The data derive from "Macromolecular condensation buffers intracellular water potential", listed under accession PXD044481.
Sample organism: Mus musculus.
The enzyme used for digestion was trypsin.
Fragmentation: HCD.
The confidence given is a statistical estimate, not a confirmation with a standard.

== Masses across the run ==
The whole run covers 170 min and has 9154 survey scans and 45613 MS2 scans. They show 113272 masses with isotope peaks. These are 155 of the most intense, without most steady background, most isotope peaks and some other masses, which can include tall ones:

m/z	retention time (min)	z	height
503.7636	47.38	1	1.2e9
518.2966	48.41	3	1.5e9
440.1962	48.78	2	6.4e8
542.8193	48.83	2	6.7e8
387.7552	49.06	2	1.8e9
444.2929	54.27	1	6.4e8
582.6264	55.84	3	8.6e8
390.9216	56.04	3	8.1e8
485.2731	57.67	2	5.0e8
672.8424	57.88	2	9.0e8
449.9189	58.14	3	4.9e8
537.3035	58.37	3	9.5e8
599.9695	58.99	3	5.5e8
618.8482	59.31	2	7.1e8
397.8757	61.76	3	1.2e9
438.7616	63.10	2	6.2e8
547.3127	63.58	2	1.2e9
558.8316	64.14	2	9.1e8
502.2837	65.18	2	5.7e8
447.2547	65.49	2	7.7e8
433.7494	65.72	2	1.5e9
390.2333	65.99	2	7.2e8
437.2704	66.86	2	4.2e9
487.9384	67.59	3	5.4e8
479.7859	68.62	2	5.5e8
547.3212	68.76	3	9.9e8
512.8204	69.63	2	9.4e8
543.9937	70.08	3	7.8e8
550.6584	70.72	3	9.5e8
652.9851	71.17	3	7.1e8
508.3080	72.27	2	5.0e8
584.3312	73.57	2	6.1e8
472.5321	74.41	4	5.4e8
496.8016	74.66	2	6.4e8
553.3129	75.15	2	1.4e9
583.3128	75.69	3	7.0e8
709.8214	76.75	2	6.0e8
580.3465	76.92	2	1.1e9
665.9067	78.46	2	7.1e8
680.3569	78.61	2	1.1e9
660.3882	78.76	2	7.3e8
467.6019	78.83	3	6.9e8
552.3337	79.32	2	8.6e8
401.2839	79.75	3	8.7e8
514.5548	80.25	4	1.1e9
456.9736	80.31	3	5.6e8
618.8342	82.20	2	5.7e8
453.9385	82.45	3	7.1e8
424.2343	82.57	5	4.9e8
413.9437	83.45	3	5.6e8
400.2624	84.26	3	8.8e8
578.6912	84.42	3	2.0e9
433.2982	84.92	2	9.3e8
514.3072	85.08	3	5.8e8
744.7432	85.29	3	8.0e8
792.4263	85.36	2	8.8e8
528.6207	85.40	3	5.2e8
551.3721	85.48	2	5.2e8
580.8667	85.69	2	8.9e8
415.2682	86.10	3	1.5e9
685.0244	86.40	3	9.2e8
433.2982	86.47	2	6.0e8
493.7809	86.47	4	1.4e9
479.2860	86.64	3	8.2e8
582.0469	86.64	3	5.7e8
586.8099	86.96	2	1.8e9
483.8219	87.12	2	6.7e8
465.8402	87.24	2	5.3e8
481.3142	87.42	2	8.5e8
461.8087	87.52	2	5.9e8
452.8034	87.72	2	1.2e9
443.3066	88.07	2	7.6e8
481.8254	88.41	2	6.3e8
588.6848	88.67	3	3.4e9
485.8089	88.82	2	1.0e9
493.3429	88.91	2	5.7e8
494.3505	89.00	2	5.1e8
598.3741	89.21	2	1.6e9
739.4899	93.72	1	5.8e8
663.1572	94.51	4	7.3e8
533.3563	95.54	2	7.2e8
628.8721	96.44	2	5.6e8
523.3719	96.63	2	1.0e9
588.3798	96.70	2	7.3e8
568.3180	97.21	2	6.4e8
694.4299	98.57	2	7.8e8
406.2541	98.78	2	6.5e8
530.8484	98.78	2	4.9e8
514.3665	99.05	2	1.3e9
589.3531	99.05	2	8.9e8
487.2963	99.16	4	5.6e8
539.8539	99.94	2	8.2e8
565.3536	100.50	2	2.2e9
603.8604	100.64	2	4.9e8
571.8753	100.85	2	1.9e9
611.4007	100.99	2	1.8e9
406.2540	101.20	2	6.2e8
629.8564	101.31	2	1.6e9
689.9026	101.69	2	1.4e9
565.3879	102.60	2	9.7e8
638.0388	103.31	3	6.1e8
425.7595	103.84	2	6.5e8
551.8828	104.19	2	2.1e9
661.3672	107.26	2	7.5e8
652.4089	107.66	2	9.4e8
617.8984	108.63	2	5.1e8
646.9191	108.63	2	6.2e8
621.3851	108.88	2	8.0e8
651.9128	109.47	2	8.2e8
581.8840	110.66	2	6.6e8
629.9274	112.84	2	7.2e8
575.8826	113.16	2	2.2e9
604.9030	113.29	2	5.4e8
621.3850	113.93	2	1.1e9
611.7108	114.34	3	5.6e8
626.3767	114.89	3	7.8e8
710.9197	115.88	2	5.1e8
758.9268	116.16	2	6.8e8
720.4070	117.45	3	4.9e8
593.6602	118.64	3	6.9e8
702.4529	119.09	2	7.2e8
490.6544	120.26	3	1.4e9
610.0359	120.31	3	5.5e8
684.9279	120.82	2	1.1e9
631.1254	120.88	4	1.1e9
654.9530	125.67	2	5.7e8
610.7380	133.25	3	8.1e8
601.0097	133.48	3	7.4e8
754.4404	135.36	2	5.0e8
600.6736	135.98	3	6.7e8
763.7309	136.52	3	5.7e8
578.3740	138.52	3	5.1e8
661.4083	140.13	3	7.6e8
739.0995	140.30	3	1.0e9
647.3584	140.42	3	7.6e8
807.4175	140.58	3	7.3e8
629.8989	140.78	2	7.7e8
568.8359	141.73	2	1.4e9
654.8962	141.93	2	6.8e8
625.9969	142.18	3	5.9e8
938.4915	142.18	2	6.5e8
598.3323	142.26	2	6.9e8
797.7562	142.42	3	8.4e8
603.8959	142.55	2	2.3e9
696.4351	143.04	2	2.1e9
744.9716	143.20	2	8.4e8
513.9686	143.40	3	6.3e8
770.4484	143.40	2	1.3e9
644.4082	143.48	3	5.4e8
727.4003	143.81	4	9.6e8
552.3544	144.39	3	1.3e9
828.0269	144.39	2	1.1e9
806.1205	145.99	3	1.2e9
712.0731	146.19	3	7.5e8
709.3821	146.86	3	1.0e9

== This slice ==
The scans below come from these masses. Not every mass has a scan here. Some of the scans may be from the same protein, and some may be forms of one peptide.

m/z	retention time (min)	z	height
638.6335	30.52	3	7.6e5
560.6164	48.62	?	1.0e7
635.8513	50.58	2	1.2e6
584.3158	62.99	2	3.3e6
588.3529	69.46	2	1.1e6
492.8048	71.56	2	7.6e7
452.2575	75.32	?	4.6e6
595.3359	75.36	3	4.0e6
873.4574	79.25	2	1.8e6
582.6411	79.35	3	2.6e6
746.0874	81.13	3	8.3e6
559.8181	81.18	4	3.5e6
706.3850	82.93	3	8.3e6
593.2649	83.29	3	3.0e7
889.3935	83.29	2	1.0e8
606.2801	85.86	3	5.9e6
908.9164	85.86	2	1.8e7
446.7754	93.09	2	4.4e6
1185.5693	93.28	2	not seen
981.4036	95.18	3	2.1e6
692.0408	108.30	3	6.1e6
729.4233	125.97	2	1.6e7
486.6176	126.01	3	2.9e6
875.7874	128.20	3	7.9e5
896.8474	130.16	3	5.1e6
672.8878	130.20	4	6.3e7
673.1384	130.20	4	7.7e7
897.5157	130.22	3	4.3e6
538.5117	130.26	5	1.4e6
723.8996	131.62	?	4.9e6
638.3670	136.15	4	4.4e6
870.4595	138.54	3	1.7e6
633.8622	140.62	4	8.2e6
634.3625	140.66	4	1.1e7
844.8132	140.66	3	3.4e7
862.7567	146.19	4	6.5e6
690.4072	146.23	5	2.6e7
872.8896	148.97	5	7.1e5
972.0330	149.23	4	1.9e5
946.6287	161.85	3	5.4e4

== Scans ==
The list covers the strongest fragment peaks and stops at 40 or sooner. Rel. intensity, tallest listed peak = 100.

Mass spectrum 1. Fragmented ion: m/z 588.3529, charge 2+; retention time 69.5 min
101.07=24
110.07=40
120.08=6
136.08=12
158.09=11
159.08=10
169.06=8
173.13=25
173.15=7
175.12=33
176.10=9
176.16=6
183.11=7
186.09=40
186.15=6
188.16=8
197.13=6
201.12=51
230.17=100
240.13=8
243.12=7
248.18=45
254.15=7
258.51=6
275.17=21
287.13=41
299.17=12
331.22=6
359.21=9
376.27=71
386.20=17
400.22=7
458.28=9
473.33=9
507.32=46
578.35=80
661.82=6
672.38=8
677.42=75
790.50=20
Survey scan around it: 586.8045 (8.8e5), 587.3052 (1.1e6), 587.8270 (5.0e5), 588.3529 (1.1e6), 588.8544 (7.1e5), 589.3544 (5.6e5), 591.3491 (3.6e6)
Call: VTGQIVAMK[TMT6plex] 0.99
Source protein: Cyclin-dependent kinase 1 (Cdk1, P11440)
Interpreted peaks:
intact tag: 230.17
y3: 578.35
y4: 677.42
y1: 376.27
b2: 201.12
y2: 507.32
internal-TGQ: 287.13
internal-GQ: 186.09
a2: 173.13
imm Q: 101.07
y5: 790.50
b4: 386.20
internal-GQI: 299.17
internal-GQ-28: 158.09
internal-TG: 159.08
b3-18: 240.13
internal-TGQI: 400.22
b2-18: 183.11

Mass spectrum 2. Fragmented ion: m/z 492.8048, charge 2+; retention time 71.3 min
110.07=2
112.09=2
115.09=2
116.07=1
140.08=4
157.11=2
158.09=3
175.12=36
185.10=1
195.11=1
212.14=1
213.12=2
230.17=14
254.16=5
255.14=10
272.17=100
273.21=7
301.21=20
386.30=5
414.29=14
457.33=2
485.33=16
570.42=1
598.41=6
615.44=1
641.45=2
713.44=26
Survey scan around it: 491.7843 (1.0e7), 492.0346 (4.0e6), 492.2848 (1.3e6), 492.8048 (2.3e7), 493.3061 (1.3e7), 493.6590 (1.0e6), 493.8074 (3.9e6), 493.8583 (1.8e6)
Call: [TMT6plex]-AIALDPR 0.85
Source protein: Prolow-density lipoprotein receptor-related protein 1 (Lrp1, Q91ZX7) (or a close relative)
Interpreted peaks:
y2: 272.17
y1: 175.12
b5: 713.44
b1: 301.21
b3: 485.33
b2: 414.29
intact tag: 230.17
y2-17: 255.14
a1: 273.21
b4: 598.41
y2-18: 254.16
a2: 386.30
y1-17: 158.09
imm R-17: 112.09
y1-18: 157.11
a3: 457.33
a4: 570.42

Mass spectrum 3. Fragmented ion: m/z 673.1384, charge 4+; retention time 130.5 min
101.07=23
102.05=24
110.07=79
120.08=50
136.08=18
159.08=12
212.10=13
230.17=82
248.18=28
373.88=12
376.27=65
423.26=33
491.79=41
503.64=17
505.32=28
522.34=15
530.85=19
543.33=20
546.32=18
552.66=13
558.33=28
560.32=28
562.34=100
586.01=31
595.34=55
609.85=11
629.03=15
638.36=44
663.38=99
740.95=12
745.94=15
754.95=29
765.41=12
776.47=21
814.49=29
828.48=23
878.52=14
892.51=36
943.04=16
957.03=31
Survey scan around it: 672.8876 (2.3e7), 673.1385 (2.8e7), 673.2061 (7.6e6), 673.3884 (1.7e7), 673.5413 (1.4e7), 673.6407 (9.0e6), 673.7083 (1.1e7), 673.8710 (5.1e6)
Call: [TMT6plex]-RFGLK[TMT6plex]PYTSFQELTGEK[TMT6plex] at M+1 0.99
Source protein: Prostaglandin G/H synthase 1 (Ptgs1, P22437)
Interpreted peaks:
y3: 562.34
y4: 663.38
intact tag: 230.17
y1: 376.27
b11^3+: 595.34
imm F: 120.08
b12^3+: 638.36
b11^2+: 892.51
b12^2+: 957.03
b9^2+: 754.95
y2: 505.32
imm E: 102.05
b10^2+: 828.48
imm Q: 101.07
y5: 776.47
b5^2+: 530.85
imm Y: 136.08
b9^3+: 503.64
b9-18^2+: 745.94
b5-17^2+: 522.34
b10^3+: 552.66
internal-TG: 159.08

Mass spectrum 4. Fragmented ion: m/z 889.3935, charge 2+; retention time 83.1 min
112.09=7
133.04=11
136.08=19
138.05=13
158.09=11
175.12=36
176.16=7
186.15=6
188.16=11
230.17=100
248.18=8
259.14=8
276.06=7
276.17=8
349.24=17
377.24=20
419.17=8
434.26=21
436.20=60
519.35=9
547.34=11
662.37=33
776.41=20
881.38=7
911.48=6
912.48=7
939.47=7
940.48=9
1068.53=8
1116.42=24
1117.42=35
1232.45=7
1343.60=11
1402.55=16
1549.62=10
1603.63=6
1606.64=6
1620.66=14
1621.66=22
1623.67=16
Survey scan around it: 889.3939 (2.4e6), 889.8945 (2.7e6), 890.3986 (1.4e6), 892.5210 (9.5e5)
Call: [TMT6plex]-FGLDNYQC[Carbamidomethyl]DC[Carbamidomethyl]TR 0.99
Source protein: Prostaglandin G/H synthase 1 (Ptgs1, P22437)
Interpreted peaks:
intact tag: 230.17
y3: 436.20
y1: 175.12
b4: 662.37
y8: 1116.42
b2: 434.26
b5: 776.41
b1: 377.24
imm Y: 136.08
a1: 349.24
imm C(cam): 133.04
y1-17: 158.09
b3: 547.34
a3: 519.35
y2: 276.17
y2-17: 259.14
y3-17: 419.17
b6: 939.47
a6 isotope: 912.48
imm R-17: 112.09
internal-C[Carbamidomethyl]D: 276.06
a6: 911.48

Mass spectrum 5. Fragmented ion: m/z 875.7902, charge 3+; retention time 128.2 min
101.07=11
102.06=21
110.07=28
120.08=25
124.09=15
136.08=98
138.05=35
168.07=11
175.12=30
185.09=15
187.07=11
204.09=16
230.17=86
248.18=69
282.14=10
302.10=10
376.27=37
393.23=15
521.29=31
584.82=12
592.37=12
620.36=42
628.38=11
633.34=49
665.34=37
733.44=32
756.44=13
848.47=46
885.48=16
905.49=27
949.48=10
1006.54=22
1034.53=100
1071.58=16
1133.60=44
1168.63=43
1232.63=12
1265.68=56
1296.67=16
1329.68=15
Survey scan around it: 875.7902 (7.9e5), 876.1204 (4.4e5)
Call: [TMT6plex]-YQVLDGEVYPPSVEQASVLM[Oxidation]R 0.90
Source protein: Prostaglandin G/H synthase 1 (Ptgs1, P22437)
Interpreted peaks:
b7: 1034.53
imm Y: 136.08
intact tag: 230.17
y12-64: 1265.68
y12-64^2+: 633.34
b5: 848.47
b8: 1133.60
y11-64: 1168.63
b3: 620.36
y12^2+: 665.34
b4: 733.44
b2: 521.29
y1: 175.12
b6: 905.49
a7: 1006.54
imm E: 102.06
b9: 1296.67
y10-64: 1071.58
y8-64: 885.48
internal-PS: 185.09
b1: 393.23
y12: 1329.68
y7-64: 756.44
y11: 1232.63
a3: 592.37
internal-GE: 187.07
imm Q: 101.07
y6-64: 628.38
internal-DGE: 302.10
internal-PPS: 282.14
y8: 949.48

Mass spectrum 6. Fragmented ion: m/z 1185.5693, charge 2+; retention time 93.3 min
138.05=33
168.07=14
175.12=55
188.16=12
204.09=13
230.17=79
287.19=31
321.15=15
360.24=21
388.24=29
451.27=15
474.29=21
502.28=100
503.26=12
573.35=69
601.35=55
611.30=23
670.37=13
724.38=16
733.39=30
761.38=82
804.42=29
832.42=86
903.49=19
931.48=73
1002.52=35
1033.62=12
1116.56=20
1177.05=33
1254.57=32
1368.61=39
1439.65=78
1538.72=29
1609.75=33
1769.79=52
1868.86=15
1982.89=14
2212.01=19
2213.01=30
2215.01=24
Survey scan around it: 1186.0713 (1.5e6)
Call: [TMT6plex]-GTNVC[Carbamidomethyl]AVANGGC[Carbamidomethyl]QQLC[Carbamidomethyl]LYR 0.99
Source protein: Prolow-density lipoprotein receptor-related protein 1 (Lrp1, Q91ZX7)
Interpreted peaks:
b3: 502.28
b6: 832.42
b5: 761.38
intact tag: 230.17
y12: 1439.65
b7: 931.48
a4: 573.35
y1: 175.12
b4: 601.35
y15: 1769.79
y11: 1368.61
b8: 1002.52
y14: 1609.75
p-17^2+: 1177.05
y10: 1254.57
b1: 287.19
a5: 733.39
a6: 804.42
b2: 388.24
y13: 1538.72
y4: 611.30
a3: 474.29
a2: 360.24
b9: 1116.56
a7: 903.49
y5: 724.38
y2-17: 321.15
y16: 1868.86
y3: 451.27
y17: 1982.89

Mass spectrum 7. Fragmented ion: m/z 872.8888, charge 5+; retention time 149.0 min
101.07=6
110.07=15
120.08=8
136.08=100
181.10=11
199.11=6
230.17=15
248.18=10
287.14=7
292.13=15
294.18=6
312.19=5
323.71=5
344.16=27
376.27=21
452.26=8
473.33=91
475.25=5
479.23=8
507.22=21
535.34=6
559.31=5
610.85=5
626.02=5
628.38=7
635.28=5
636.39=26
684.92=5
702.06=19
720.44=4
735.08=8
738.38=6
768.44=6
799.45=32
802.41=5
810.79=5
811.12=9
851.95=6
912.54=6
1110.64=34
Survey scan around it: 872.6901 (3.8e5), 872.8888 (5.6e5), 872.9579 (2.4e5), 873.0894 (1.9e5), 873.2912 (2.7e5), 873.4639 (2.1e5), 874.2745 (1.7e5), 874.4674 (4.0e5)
Call: [TMT6plex]-K[TMT6plex]GNTPLWLAANGGHLDVVQLLVQATADVDAADNRK[TMT6plex] at M+2 0.70; [TMT6plex]-K[TMT6plex]GNTPLWLAAN[Deamidated]GGHLDVVQLLVQATADVDAADNRK[TMT6plex] at M+1 0.15
The 1 Da shift has two readings: isotope or deamidation.
Source protein: Ankyrin repeat domain-containing protein 17 (Ankrd17, Q99NH0)
Interpreted peaks (first sequence):
y1: 376.27
b16^3+: 702.06
intact tag: 230.17
imm H: 110.07
b19^3+ isotope: 811.12
y6^2+: 452.26
b17^3+: 735.08
b7^2+: 628.38
internal-TPL-18: 294.18
b6^2+: 535.34
y14^2+: 851.95
y12^2+: 738.38
imm Q: 101.07
internal-TPL: 312.19
y3^2+: 323.71
b19^3+: 810.79
b8^2+: 684.92
y13^2+: 802.41
b14^3+: 626.02
y8^2+: 559.31
b9^2+: 720.44

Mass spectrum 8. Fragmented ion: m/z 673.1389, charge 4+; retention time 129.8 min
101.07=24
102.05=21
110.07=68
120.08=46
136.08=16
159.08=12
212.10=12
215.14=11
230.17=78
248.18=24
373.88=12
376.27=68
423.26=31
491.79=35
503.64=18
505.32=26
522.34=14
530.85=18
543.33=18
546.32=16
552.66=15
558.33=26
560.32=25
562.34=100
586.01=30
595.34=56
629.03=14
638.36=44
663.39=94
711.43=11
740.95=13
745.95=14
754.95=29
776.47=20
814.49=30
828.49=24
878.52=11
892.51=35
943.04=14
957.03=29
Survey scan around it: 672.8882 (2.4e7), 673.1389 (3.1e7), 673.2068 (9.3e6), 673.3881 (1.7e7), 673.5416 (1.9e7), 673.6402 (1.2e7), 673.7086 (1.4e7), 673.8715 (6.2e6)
Call: [TMT6plex]-RFGLK[TMT6plex]PYTSFQELTGEK[TMT6plex] at M+1 0.99
Source protein: Prostaglandin G/H synthase 1 (Ptgs1, P22437)
Interpreted peaks:
y3: 562.34
y4: 663.39
intact tag: 230.17
y1: 376.27
b11^3+: 595.34
imm F: 120.08
b12^3+: 638.36
b11^2+: 892.51
b12^2+: 957.03
b9^2+: 754.95
y2: 505.32
imm Q: 101.07
b10^2+: 828.49
imm E: 102.05
y5: 776.47
b5^2+: 530.85
b9^3+: 503.64
imm Y: 136.08
b10^3+: 552.66
b5-17^2+: 522.34
b9-18^2+: 745.95
internal-TG: 159.08
b8^2+: 711.43
internal-LT: 215.14

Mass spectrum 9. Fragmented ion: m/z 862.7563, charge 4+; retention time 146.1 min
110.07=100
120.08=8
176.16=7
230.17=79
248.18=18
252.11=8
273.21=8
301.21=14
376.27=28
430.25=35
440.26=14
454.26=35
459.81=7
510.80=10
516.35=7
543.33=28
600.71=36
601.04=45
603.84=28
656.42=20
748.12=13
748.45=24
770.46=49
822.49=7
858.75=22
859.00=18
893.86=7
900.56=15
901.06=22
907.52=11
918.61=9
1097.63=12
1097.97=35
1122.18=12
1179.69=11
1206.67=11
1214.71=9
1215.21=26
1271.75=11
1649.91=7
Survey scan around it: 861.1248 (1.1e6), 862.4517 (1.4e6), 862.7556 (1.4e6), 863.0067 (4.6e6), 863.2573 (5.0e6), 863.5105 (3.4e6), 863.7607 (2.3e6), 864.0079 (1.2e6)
Call: [TMT6plex]-AEIINHLADLLTDQREEILLANK[TMT6plex]K[TMT6plex] 0.99
Source protein: Delta-1-pyrroline-5-carboxylate synthase (Aldh18a1, Q9Z110)
Interpreted peaks:
imm H: 110.07
intact tag: 230.17
b5: 770.46
y11^3+ isotope: 601.04
y11^3+: 600.71
b2: 430.25
b6^2+: 454.26
b9^2+: 603.84
y1: 376.27
b3: 543.33
y17^2+ isotope: 1215.21
y15^3+ isotope: 748.45
y11^2+ isotope: 901.06
b4: 656.42
y11^2+: 900.56
b1: 301.21
y15^3+: 748.12
b9: 1206.67
b6: 907.52
b7^2+: 510.80
y17^2+: 1214.71
y4: 918.61
internal-NH: 252.11
a1: 273.21
y4^2+: 459.81
y5^2+: 516.35

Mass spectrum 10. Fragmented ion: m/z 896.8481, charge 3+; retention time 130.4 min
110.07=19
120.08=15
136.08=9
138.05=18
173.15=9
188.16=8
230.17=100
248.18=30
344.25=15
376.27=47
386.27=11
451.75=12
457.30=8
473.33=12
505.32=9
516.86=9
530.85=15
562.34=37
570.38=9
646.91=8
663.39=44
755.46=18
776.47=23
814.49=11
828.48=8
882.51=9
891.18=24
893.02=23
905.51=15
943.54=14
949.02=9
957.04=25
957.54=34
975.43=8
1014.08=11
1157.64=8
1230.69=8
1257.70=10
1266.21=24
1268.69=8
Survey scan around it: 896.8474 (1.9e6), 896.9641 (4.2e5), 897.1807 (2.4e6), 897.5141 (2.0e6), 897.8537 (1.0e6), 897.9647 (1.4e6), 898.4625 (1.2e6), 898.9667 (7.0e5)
Call: [TMT6plex]-RFGLK[TMT6plex]PYTSFQELTGEK[TMT6plex] 0.99
Source protein: Prostaglandin G/H synthase 1 (Ptgs1, P22437)
Interpreted peaks:
intact tag: 230.17
y1: 376.27
y4: 663.39
y3: 562.34
b12^2+ isotope: 957.54
b12^2+: 957.04
p-17^3+: 891.18
y5: 776.47
imm F: 120.08
b5^2+: 530.85
y6: 905.51
b1: 386.27
b6-18^2+: 570.38
y2: 505.32
imm Y: 136.08
b10^2+: 828.48

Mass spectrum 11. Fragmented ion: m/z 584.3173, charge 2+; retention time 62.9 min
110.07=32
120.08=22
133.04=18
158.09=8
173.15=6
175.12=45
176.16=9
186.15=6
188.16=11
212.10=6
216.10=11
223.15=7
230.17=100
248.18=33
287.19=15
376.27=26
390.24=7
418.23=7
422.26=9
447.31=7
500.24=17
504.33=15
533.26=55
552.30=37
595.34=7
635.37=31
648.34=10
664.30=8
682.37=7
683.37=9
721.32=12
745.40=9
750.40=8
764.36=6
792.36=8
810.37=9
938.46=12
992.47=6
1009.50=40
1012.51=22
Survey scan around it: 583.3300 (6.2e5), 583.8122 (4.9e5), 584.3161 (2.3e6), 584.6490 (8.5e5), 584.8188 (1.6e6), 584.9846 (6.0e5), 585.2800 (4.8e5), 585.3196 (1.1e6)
Call: [TMT6plex]-GMDMGAK[TMT6plex] 0.99
Source protein: Prolow-density lipoprotein receptor-related protein 1 (Lrp1, Q91ZX7)
Interpreted peaks:
intact tag: 230.17
b3: 533.26
y4: 635.37
y1: 376.27
y3: 504.33
b1: 287.19
b5: 721.32
b6: 792.36
y5: 750.40
b4: 664.30
a2: 390.24
b2: 418.23
y2: 447.31
a6: 764.36

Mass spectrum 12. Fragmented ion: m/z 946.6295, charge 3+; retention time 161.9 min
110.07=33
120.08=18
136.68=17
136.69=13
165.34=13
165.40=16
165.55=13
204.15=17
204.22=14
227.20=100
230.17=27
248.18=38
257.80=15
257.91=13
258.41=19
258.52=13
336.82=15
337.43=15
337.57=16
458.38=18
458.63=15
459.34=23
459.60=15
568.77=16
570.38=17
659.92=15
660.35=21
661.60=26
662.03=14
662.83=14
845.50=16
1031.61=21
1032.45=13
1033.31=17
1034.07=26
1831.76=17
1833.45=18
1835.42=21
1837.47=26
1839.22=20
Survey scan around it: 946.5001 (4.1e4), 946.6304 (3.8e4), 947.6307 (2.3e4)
Call: unidentified

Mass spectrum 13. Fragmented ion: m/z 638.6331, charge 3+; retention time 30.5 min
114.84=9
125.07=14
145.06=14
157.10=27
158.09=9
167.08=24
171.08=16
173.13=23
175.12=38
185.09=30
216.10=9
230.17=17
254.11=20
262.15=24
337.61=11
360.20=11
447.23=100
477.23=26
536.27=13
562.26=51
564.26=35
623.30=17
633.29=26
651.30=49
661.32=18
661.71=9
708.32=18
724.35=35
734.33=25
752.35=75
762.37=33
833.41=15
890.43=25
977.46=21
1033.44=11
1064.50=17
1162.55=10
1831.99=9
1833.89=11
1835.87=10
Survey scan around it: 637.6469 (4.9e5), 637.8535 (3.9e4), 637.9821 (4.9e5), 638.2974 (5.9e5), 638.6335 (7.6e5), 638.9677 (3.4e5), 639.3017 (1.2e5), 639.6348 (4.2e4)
Call: not identified

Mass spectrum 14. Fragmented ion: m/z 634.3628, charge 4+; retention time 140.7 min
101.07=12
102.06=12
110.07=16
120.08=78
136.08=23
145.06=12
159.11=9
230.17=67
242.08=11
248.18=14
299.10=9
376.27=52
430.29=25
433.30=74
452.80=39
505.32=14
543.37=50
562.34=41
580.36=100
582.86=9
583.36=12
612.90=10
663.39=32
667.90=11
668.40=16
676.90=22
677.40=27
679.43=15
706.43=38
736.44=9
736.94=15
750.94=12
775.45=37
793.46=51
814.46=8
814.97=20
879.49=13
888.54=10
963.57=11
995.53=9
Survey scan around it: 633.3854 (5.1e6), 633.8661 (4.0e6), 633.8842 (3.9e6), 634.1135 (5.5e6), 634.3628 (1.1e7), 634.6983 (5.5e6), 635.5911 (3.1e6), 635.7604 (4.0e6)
Call: [TMT6plex]-FGLK[TMT6plex]PYTSFQELTGEK[TMT6plex] at M+2 0.98
Source protein: Prostaglandin G/H synthase 1 (Ptgs1, P22437)
Interpreted peaks:
imm F: 120.08
intact tag: 230.17
y1: 376.27
y3: 562.34
b4^2+: 452.80
y4: 663.39
b8^2+ isotope: 677.40
imm Y: 136.08
b8^2+: 676.90
b10^2+ isotope: 814.97
b8-18^2+ isotope: 668.40
y2: 505.32
imm E: 102.06
imm Q: 101.07
b6^2+ isotope: 583.36
b8-18^2+: 667.90
b6^2+: 582.86
b10^2+: 814.46

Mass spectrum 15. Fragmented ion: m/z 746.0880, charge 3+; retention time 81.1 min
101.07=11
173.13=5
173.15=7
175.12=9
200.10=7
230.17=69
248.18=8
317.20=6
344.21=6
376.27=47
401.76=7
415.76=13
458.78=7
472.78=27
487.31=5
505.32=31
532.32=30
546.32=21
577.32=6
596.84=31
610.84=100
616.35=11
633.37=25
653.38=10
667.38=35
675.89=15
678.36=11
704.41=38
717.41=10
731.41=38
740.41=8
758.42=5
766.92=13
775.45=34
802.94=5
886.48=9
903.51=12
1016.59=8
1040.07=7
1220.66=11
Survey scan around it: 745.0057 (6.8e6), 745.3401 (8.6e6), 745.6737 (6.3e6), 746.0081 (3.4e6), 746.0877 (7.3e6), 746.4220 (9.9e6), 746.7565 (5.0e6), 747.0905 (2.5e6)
Call: [TMT6plex]-NK[TMT6plex]ENFELQAAQEK[TMT6plex] 0.99
Source protein: Ankyrin repeat domain-containing protein 17 (Ankrd17, Q99NH0)
Interpreted peaks:
b6^2+: 610.84
intact tag: 230.17
y1: 376.27
b8^2+: 731.41
y4: 704.41
b7^2+: 667.38
y5: 775.45
y2: 505.32
b4^2+: 472.78
y3: 633.37
b5^2+: 546.32
b9^2+: 766.92
b3^2+: 415.76
y6: 903.51
y3-17: 616.35
b6: 1220.66
imm Q: 101.07
y6-17: 886.48
y7: 1016.59
p-17^3+: 740.41
internal-QA: 200.10
b1: 344.21
y2-18: 487.31
y5-17: 758.42

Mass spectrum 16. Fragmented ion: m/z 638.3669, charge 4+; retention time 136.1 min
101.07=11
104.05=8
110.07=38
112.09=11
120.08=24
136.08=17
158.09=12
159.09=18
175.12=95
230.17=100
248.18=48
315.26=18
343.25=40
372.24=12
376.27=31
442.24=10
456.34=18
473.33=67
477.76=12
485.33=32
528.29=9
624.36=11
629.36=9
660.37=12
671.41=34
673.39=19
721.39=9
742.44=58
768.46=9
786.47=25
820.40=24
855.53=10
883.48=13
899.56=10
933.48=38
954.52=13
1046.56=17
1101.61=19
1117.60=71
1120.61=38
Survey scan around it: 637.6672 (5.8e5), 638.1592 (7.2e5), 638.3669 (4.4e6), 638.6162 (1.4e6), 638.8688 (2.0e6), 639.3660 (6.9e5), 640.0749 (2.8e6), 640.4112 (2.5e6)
Call: [TMT6plex]-AALWALQGGTSVVIAN[Deamidated]GTHPK[TMT6plex] 0.98
Source protein: Delta-1-pyrroline-5-carboxylate synthase (Aldh18a1, Q9Z110)
Interpreted peaks:
intact tag: 230.17
y2: 473.33
b5: 742.44
imm H: 110.07
b4: 671.41
b3: 485.33
y1: 376.27
imm W: 159.09
y6: 883.48
y7: 954.52
y7^2+: 477.76
b2: 372.24
imm Q: 101.07
y6^2+: 442.24
b6: 855.53
y5: 768.46

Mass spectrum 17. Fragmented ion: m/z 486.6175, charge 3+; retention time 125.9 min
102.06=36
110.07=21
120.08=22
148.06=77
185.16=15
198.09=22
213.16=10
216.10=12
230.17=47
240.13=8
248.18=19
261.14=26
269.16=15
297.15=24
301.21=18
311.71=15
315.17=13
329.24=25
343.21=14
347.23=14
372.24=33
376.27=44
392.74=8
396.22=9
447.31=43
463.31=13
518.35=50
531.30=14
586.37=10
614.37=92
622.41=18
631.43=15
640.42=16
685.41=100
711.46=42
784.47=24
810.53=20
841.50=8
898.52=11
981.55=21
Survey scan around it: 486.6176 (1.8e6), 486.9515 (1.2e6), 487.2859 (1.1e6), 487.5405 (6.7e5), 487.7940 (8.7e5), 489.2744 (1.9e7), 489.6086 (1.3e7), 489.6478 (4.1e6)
Call: [TMT6plex]-AALEAVGGTVVLE 0.99
Source protein: Large ribosomal subunit protein bL12m (Mrpl12, Q9DB15)
Interpreted peaks:
b5: 685.41
b4: 614.37
y1: 148.06
intact tag: 230.17
imm E: 102.06
b2: 372.24
y2: 261.14
b6: 784.47
internal-GGT-18: 198.09
b9-18: 981.55
b1: 301.21
internal-VGGT: 315.17
internal-GGT: 216.10
b8: 898.52
a4: 586.37
b7: 841.50

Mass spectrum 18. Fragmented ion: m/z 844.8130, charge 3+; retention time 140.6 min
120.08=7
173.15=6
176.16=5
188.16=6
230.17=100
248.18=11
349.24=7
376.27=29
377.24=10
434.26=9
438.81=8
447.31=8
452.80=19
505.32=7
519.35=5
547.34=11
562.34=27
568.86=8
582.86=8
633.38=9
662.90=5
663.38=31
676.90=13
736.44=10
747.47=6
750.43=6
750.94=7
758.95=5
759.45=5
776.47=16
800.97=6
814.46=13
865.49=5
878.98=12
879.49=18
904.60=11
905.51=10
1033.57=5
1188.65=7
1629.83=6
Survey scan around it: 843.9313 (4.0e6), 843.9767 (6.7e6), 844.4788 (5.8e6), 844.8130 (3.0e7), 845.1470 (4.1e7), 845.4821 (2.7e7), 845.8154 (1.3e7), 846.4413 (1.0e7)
Against scan 10, this peptide measures about 156.11 Da lighter. Recurring here: that scan's y1, y2, y3, y4, y5 and y6. Moved by the same mass, divided by the ion's charge: that scan's b5^2+ to 452.80 (b4^2+ here), b10^2+ to 750.43 (b9^2+ here), b12^2+ to 878.98 (b11^2+ here).
Call: [TMT6plex]-FGLK[TMT6plex]PYTSFQELTGEK[TMT6plex] 0.99
Source protein: Prostaglandin G/H synthase 1 (Ptgs1, P22437)
Interpreted peaks:
intact tag: 230.17
y4: 663.38
y1: 376.27
y3: 562.34
b4^2+: 452.80
b11^2+ isotope: 879.49
y5: 776.47
b8^2+: 676.90
b10^2+: 814.46
b11^2+: 878.98
b4: 904.60
b3: 547.34
y6: 905.51
b1: 377.24
b7^2+: 633.38
b2: 434.26
b6^2+: 582.86
a1: 349.24
imm F: 120.08
y2: 505.32
b9^2+ isotope: 750.94
b9^2+: 750.43
y5-17: 759.45
a3: 519.35
y7: 1033.57

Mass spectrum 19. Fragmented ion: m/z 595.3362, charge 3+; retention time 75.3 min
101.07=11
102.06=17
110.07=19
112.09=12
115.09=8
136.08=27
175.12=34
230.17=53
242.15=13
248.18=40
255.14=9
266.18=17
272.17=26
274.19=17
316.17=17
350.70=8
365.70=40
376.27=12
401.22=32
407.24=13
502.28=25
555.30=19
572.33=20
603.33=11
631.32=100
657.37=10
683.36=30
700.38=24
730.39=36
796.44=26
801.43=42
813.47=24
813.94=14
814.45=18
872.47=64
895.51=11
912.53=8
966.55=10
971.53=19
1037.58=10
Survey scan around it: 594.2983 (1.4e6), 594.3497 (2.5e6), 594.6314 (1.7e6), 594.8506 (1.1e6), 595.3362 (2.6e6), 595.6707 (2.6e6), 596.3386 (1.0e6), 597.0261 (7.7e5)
Call: [TMT6plex]-SGQEVAAVIQSGRPR 0.99
Source protein: Transmembrane and coiled-coil domains protein 1 (Tmcc1, Q69ZZ6)
Interpreted peaks:
b4: 631.32
b7: 872.47
intact tag: 230.17
b6: 801.43
b5: 730.39
y1: 175.12
y6-17: 683.36
y2: 272.17
y7-17: 796.44
b3: 502.28
y7: 813.47
y6: 700.38
y5: 572.33
b8: 971.53
y5-17: 555.30
imm E: 102.06
y7^2+: 407.24
internal-IQ: 242.15
imm R-17: 112.09
imm Q: 101.07
a4: 603.33
y8-17: 895.51
y9-17: 966.55
y10-17: 1037.58
y2-17: 255.14
y8: 912.53
y6^2+: 350.70

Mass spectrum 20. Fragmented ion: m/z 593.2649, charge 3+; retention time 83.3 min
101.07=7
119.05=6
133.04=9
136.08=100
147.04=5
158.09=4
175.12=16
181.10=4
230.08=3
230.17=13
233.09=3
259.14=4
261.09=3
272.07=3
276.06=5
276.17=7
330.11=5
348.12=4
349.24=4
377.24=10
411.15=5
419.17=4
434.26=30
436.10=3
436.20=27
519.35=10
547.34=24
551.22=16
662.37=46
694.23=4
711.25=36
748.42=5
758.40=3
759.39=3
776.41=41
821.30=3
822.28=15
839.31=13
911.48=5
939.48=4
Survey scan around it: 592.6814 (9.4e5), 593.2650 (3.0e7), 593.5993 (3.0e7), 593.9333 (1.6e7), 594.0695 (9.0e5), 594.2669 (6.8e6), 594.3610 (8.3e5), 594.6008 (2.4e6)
Same neutral mass as scan 4, in a different charge state and at about the same time. The peaks in common include that scan's b2, b3, b4, b5, b6, y1, y2 and y3.
Call: [TMT6plex]-FGLDNYQC[Carbamidomethyl]DC[Carbamidomethyl]TR 0.99
Source protein: Prostaglandin G/H synthase 1 (Ptgs1, P22437)
Interpreted peaks:
imm Y: 136.08
b4: 662.37
b5: 776.41
y5: 711.25
b2: 434.26
y3: 436.20
b3: 547.34
y1: 175.12
y4: 551.22
y6-17: 822.28
intact tag: 230.17
y6: 839.31
b1: 377.24
a3: 519.35
imm C(cam): 133.04
imm Q: 101.07
y2: 276.17
a5: 748.42
internal-C[Carbamidomethyl]D: 276.06
a6: 911.48
y6-18^2+: 411.15
y1-17: 158.09
y3-17: 419.17
y2-17: 259.14
b6: 939.48
y5-17: 694.23
a1: 349.24
b5-18: 758.40
internal-C[Carbamidomethyl]DC[Carbamidomethyl]: 436.10
b5-17: 759.39
internal-DN: 230.08
y6-18: 821.30

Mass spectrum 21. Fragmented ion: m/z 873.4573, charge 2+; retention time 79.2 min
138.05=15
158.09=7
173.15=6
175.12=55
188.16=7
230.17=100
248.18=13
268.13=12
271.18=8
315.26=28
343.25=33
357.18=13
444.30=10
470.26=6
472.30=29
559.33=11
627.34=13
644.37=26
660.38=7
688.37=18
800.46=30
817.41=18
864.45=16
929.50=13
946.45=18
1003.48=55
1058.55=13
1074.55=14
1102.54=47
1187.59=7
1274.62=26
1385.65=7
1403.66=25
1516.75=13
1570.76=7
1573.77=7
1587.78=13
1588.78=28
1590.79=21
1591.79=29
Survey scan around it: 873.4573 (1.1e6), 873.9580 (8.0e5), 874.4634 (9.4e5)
Call: [TMT6plex]-LESEEEGVPSTAIR 0.99
Source protein: Cyclin-dependent kinase 1 (Cdk1, P11440)
Interpreted peaks:
intact tag: 230.17
b7: 1003.48
y1: 175.12
b8: 1102.54
b1: 343.25
y8: 800.46
b2: 472.30
a1: 315.26
y6: 644.37
y12: 1274.62
y13: 1403.66
b5: 817.41
b4: 688.37
b6: 946.45
p-18^2+: 864.45
a8: 1074.55
y6-17: 627.34
y9: 929.50
y10: 1058.55
internal-PSTA: 357.18
b3: 559.33
a2: 444.30
y2-17: 271.18
y1-17: 158.09
y13-18: 1385.65
a4: 660.38
y11: 1187.59
internal-PSTAI: 470.26

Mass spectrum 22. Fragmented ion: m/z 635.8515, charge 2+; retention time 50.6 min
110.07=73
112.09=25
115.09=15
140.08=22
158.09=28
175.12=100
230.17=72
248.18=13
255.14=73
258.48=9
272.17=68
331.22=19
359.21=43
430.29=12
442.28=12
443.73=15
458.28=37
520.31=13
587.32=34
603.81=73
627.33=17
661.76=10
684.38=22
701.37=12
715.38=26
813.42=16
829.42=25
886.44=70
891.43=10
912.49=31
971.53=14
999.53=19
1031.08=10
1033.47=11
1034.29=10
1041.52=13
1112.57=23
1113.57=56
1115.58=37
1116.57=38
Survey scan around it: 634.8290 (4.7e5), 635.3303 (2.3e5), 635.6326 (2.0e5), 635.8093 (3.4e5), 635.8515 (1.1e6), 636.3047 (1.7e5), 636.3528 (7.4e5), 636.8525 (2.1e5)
Call: [TMT6plex]-EVEQNGIPR 0.99
Source protein: Transmembrane and coiled-coil domains protein 1 (Tmcc1, Q69ZZ6)
Interpreted peaks:
y1: 175.12
y2-17: 255.14
intact tag: 230.17
b6: 886.44
y2: 272.17
b1: 359.21
b2: 458.28
b3: 587.32
y8: 912.49
y1-17: 158.09
b4: 715.38
imm R-17: 112.09
b5: 829.42
y6: 684.38
a1: 331.22
b7: 999.53
p-17^2+: 627.33
y7: 813.42
a7: 971.53
y4: 442.28
a2: 430.29

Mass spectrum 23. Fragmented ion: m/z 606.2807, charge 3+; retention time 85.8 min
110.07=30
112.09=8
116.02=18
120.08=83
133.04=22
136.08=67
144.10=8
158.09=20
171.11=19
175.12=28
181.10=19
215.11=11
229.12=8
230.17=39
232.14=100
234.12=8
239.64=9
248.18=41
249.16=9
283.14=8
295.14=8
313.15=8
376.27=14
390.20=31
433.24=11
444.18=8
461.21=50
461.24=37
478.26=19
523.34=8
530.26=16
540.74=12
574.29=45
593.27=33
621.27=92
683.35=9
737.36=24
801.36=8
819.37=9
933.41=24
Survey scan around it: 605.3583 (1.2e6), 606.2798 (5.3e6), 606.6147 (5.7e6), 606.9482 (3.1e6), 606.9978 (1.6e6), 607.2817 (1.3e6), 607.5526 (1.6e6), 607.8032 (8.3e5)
Call: [TMT6plex]-C[Carbamidomethyl]AC[Carbamidomethyl]PTNFYLGGDGR 0.99
Source protein: Prolow-density lipoprotein receptor-related protein 1 (Lrp1, Q91ZX7)
Interpreted peaks:
y2: 232.14
b3: 621.27
imm F: 120.08
imm Y: 136.08
y5: 461.21
y6: 574.29
intact tag: 230.17
b2: 461.24
a3: 593.27
b1: 390.20
y1: 175.12
b6: 933.41
y7: 737.36
imm C(cam): 133.04
y1-17: 158.09
internal-LG: 171.11
y2-17: 215.11
a2: 433.24
b5: 819.37
y5-17: 444.18
imm R-17: 112.09
internal-PTN: 313.15
b5-18: 801.36
internal-PTN-18: 295.14

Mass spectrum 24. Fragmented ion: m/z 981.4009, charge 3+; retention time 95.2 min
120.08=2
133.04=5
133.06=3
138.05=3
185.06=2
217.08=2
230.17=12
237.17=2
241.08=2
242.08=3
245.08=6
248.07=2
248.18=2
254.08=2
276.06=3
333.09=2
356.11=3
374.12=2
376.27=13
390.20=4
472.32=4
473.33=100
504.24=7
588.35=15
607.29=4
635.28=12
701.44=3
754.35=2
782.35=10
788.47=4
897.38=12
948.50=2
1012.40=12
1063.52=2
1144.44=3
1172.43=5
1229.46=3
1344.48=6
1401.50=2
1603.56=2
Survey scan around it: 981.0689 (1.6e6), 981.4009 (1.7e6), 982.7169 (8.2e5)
Call: [TMT6plex]-C[Carbamidomethyl]NMFDDC[Carbamidomethyl]GDGSDEEDC[Carbamidomethyl]SIDP[Oxidation]K[TMT6plex] at M+2 0.75; [TMT6plex]-C[Carbamidomethyl]NM[Oxidation]FDDC[Carbamidomethyl]GDGSDEEDC[Carbamidomethyl]SIDPK[TMT6plex] at M+2 0.10
The doubt is over which residue is modified.
Source protein: Prolow-density lipoprotein receptor-related protein 1 (Lrp1, Q91ZX7)
Interpreted peaks (first sequence):
y1: 376.27
b3: 635.28
b6: 1012.40
intact tag: 230.17
b5: 897.38
b4: 782.35
b2: 504.24
b9: 1344.48
imm C(cam): 133.04
b7: 1172.43
b1: 390.20
a3: 607.29
internal-DEE-18: 356.11
b8: 1229.46
y18-18^2+: 1144.44
a4: 754.35
imm F: 120.08
internal-DEE: 374.12
b10: 1401.50
internal-DC[Carbamidomethyl]G: 333.09
b12: 1603.56

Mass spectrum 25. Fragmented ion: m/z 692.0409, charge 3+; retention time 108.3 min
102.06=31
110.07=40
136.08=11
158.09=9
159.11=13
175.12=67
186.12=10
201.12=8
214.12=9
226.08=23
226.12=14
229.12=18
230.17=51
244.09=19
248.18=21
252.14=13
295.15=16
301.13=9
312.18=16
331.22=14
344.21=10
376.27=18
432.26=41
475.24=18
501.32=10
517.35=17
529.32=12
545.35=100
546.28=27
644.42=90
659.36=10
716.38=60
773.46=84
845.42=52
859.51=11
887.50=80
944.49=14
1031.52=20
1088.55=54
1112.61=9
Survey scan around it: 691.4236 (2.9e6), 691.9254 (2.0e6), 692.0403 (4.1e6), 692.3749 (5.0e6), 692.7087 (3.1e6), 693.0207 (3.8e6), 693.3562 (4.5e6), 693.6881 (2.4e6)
Call: [TMT6plex]-TTIVENVGSVEGLAYHR 0.99
Source protein: Prolow-density lipoprotein receptor-related protein 1 (Lrp1, Q91ZX7)
Interpreted peaks:
b3: 545.35
b4: 644.42
b5: 773.46
b6: 887.50
y1: 175.12
y6: 716.38
y10: 1088.55
y7: 845.42
intact tag: 230.17
b2: 432.26
imm H: 110.07
imm E: 102.06
y4: 546.28
internal-EN-18: 226.08
y9: 1031.52
internal-EN: 244.09
y3: 475.24
internal-VE: 229.12
a3: 517.35
y2: 312.18
y2-17: 295.15
b1: 331.22
y8: 944.49
imm Y: 136.08
a6: 859.51
internal-NV-28: 186.12
y5: 659.36
y1-17: 158.09
b9-18: 1112.61
internal-YH: 301.13
internal-NV: 214.12
internal-VE-28: 201.12

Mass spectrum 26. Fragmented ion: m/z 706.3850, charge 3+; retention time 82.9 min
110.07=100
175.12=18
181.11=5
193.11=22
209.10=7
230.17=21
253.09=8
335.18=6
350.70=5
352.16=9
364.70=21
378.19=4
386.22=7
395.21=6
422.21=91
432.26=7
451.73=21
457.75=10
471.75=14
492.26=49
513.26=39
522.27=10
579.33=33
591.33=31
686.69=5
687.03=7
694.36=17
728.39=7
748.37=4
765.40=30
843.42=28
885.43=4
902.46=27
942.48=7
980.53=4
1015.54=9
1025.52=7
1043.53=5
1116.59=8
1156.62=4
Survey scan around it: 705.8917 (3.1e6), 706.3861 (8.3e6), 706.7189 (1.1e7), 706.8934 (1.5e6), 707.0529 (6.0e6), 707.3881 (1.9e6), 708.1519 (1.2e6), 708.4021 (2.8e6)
Call: unidentified

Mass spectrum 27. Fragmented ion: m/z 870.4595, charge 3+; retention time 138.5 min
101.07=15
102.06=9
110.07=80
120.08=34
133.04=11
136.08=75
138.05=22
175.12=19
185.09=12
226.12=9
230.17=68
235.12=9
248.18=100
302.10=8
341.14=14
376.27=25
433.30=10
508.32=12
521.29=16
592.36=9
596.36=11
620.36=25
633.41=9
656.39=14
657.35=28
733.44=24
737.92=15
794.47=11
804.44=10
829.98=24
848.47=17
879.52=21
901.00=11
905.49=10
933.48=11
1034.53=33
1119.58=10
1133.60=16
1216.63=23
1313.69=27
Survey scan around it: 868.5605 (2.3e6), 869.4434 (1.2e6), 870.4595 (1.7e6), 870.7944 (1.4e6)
Compared with scan 5, the neutral mass is about 15.99 Da lighter. Shared peaks include that scan's b2, b3, b4, b5, b6, b7, b8 and y1. Shifted by that mass, divided by the ion's charge: scan 5's y8 to 933.48, y11 to 1216.63, y12 to 1313.69, y12^2+ to 657.35.
Call: [TMT6plex]-YQVLDGEVYPPSVEQASVLMR 0.90
Source protein: Prostaglandin G/H synthase 1 (Ptgs1, P22437)
Interpreted peaks:
imm Y: 136.08
intact tag: 230.17
b7: 1034.53
y12^2+: 657.35
y12: 1313.69
b3: 620.36
b4: 733.44
y11: 1216.63
y1: 175.12
b5: 848.47
b2: 521.29
b8: 1133.60
imm Q: 101.07
y8: 933.48
y7: 804.44
y10: 1119.58
b6: 905.49
imm E: 102.06
a3: 592.36
internal-DGE: 302.10

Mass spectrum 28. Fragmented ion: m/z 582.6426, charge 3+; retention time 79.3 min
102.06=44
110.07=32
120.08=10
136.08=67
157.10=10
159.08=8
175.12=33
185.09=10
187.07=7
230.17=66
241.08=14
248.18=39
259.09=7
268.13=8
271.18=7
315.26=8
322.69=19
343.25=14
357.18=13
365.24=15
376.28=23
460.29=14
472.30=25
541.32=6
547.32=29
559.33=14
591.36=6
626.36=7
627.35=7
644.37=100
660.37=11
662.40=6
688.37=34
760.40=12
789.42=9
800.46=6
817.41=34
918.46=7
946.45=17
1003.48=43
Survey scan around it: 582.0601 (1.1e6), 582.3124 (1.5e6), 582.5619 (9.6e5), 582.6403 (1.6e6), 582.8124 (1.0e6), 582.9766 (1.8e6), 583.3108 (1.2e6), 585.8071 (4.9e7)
The same neutral mass as scan 21, at another charge and at about the same time. The peaks in common include scan 21's b3, b4, b5, b6, b7, y1, y6 and y8.
Call: [TMT6plex]-LESEEEGVPSTAIR 0.99
Source protein: Cyclin-dependent kinase 1 (Cdk1, P11440)
Interpreted peaks:
y6: 644.37
intact tag: 230.17
imm E: 102.06
b7: 1003.48
b5: 817.41
b4: 688.37
y1: 175.12
y5: 547.32
b2: 472.30
y6^2+: 322.69
b6: 946.45
b1: 343.25
internal-EE-18: 241.08
b3: 559.33
y4: 460.29
internal-PSTA: 357.18
a4: 660.37
internal-GV: 157.10
internal-PS: 185.09
a5: 789.42
a1: 315.26
internal-EG-28: 159.08
internal-EG: 187.07
a6: 918.46
internal-EE: 259.09
y6-17: 627.35
y6-18: 626.36
y2-17: 271.18
b3-18: 541.32
y8: 800.46

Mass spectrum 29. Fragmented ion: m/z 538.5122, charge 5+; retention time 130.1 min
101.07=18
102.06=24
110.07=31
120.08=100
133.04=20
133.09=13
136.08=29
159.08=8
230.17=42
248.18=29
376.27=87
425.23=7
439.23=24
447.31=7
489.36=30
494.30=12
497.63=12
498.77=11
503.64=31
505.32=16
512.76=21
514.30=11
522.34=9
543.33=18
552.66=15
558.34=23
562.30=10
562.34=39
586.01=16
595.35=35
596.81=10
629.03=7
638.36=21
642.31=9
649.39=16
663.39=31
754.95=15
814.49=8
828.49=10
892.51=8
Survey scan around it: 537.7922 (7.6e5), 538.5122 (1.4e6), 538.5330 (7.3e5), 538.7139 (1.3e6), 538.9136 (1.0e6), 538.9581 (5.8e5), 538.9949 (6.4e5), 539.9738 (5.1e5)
The same neutral mass as scan 10, in a different charge state and at about the same time. Recurring here: scan 10's b10^2+, y1, y2, y3 and y4.
Call: [TMT6plex]-RFGLK[TMT6plex]PYTSFQELTGEK[TMT6plex] 0.99
Source protein: Prostaglandin G/H synthase 1 (Ptgs1, P22437)
Interpreted peaks:
imm F: 120.08
y1: 376.27
intact tag: 230.17
y3: 562.34
b11^3+: 595.35
y4: 663.39
b9^3+: 503.64
imm Y: 136.08
imm E: 102.06
b12^3+: 638.36
imm Q: 101.07
y2: 505.32
b9^2+: 754.95
b10^3+: 552.66
b10^2+: 828.49
b5-17^2+: 522.34
internal-TG: 159.08
b11^2+: 892.51

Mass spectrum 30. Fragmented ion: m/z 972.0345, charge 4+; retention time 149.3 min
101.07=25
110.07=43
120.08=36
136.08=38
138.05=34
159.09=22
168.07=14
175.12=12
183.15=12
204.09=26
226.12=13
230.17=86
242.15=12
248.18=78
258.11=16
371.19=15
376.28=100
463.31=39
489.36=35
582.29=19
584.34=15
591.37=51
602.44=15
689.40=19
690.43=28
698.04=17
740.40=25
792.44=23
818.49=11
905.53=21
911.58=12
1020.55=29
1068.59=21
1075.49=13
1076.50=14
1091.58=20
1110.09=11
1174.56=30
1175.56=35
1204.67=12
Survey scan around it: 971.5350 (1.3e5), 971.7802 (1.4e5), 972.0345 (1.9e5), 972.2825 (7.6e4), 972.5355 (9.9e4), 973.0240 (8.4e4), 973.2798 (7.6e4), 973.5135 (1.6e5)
Call: no confident match

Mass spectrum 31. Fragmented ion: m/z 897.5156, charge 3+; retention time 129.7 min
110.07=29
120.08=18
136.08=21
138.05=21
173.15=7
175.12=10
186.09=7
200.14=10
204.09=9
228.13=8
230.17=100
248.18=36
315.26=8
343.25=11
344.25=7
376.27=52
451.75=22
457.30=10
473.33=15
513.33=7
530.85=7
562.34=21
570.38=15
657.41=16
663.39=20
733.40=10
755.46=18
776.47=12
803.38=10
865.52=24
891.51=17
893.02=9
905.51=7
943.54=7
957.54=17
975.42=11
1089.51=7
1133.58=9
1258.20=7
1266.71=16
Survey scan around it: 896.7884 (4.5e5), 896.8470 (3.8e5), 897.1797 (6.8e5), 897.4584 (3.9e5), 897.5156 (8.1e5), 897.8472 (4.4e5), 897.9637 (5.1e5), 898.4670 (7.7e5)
Call: [TMT6plex]-RFGLK[TMT6plex]PYTSFQELTGEK[TMT6plex] at M+2 0.70; [TMT6plex]-RFGLK[TMT6plex]PYTSFQ[Deamidated]ELTGEK[TMT6plex] at M+1 0.15
The 1 Da shift has two readings: isotope or deamidation.
Source protein: Prostaglandin G/H synthase 1 (Ptgs1, P22437)
Interpreted peaks (first sequence):
intact tag: 230.17
y1: 376.27
y3: 562.34
imm Y: 136.08
y4: 663.39
imm F: 120.08
b6-18^2+: 570.38
y5: 776.47
b5^2+: 530.85
y6: 905.51

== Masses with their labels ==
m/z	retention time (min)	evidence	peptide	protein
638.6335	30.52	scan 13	not assigned	-
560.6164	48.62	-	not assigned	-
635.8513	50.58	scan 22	[TMT6plex]-EVEQNGIPR	Tmcc1
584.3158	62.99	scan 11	[TMT6plex]-GMDMGAK[TMT6plex]	Lrp1
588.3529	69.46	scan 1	VTGQIVAMK[TMT6plex]	Cdk1
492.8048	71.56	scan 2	[TMT6plex]-AIALDPR	Lrp1 (or a close relative)
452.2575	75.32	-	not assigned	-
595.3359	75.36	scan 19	[TMT6plex]-SGQEVAAVIQSGRPR	Tmcc1
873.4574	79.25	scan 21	[TMT6plex]-LESEEEGVPSTAIR	Cdk1
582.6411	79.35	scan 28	[TMT6plex]-LESEEEGVPSTAIR	Cdk1
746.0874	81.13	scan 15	[TMT6plex]-NK[TMT6plex]ENFELQAAQEK[TMT6plex]	Ankrd17
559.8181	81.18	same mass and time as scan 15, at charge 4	[TMT6plex]-NK[TMT6plex]ENFELQAAQEK[TMT6plex]	Ankrd17
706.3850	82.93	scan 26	not assigned	-
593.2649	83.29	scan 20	[TMT6plex]-FGLDNYQC[Carbamidomethyl]DC[Carbamidomethyl]TR	Ptgs1
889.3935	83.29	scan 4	[TMT6plex]-FGLDNYQC[Carbamidomethyl]DC[Carbamidomethyl]TR	Ptgs1
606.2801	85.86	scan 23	[TMT6plex]-C[Carbamidomethyl]AC[Carbamidomethyl]PTNFYLGGDGR	Lrp1
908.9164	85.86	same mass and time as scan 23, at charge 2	[TMT6plex]-C[Carbamidomethyl]AC[Carbamidomethyl]PTNFYLGGDGR	Lrp1
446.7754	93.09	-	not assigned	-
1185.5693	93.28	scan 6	[TMT6plex]-GTNVC[Carbamidomethyl]AVANGGC[Carbamidomethyl]QQLC[Carbamidomethyl]LYR	Lrp1
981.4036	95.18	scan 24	[TMT6plex]-C[Carbamidomethyl]NMFDDC[Carbamidomethyl]GDGSDEEDC[Carbamidomethyl]SIDP[Oxidation]K[TMT6plex] at M+2 (site uncertain)	Lrp1
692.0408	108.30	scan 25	[TMT6plex]-TTIVENVGSVEGLAYHR	Lrp1
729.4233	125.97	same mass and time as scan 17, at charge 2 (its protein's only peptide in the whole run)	[TMT6plex]-AALEAVGGTVVLE	Mrpl12 (rests on one peptide)
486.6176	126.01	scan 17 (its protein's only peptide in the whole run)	[TMT6plex]-AALEAVGGTVVLE	Mrpl12 (rests on one peptide)
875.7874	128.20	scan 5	[TMT6plex]-YQVLDGEVYPPSVEQASVLM[Oxidation]R	Ptgs1
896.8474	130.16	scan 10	[TMT6plex]-RFGLK[TMT6plex]PYTSFQELTGEK[TMT6plex]	Ptgs1
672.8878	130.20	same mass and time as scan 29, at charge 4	[TMT6plex]-RFGLK[TMT6plex]PYTSFQELTGEK[TMT6plex]	Ptgs1
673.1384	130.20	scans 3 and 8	[TMT6plex]-RFGLK[TMT6plex]PYTSFQELTGEK[TMT6plex] at M+1	Ptgs1
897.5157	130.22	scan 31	[TMT6plex]-RFGLK[TMT6plex]PYTSFQELTGEK[TMT6plex] at M+2 (uncertain)	Ptgs1
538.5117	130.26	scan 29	[TMT6plex]-RFGLK[TMT6plex]PYTSFQELTGEK[TMT6plex]	Ptgs1
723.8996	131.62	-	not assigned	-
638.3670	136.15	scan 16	[TMT6plex]-AALWALQGGTSVVIAN[Deamidated]GTHPK[TMT6plex]	Aldh18a1
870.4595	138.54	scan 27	[TMT6plex]-YQVLDGEVYPPSVEQASVLMR	Ptgs1
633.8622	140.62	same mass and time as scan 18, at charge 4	[TMT6plex]-FGLK[TMT6plex]PYTSFQELTGEK[TMT6plex]	Ptgs1
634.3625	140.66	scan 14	[TMT6plex]-FGLK[TMT6plex]PYTSFQELTGEK[TMT6plex] at M+2	Ptgs1
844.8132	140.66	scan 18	[TMT6plex]-FGLK[TMT6plex]PYTSFQELTGEK[TMT6plex]	Ptgs1
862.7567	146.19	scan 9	[TMT6plex]-AEIINHLADLLTDQREEILLANK[TMT6plex]K[TMT6plex]	Aldh18a1
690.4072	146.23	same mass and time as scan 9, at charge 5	[TMT6plex]-AEIINHLADLLTDQREEILLANK[TMT6plex]K[TMT6plex]	Aldh18a1
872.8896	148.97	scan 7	[TMT6plex]-K[TMT6plex]GNTPLWLAANGGHLDVVQLLVQATADVDAADNRK[TMT6plex] at M+2 (uncertain)	Ankrd17
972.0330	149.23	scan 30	not assigned	-
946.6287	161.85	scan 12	not assigned	-

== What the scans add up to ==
- Scans 1, 21 and 28: 2 peptides of Cyclin-dependent kinase 1 (Cdk1, P11440). These scans cover residues 25-33 and 37-50 of its 297 residues.
- Scans 2, 6, 11, 23, 24 and 25: 6 peptides of Prolow-density lipoprotein receptor-related protein 1 (Lrp1, Q91ZX7). These scans cover residues 541-547, 1392-1398, 2156-2174, 2277-2293, 3316-3329 and 3762-3782 of its 4545 residues. 1 of the peptides could also come from a close relative.
- Scans 3, 4, 5, 8, 10, 14, 18, 20, 27, 29 and 31: 4 peptides of Prostaglandin G/H synthase 1 (Ptgs1, P22437). These scans cover residues 52-63, 256-276 and 471-487 of its 602 residues.
- Scans 7 and 15: 2 peptides of Ankyrin repeat domain-containing protein 17 (Ankrd17, Q99NH0). These scans cover residues 1348-1382 and 1502-1514 of its 2603 residues.
- Scans 9 and 16: 2 peptides of Delta-1-pyrroline-5-carboxylate synthase (Aldh18a1, Q9Z110). These scans cover residues 314-334 and 386-409 of its 795 residues.
- Scans 19 and 22: 2 peptides of Transmembrane and coiled-coil domains protein 1 (Tmcc1, Q69ZZ6). These scans cover residues 141-155 and 304-312 of its 649 residues.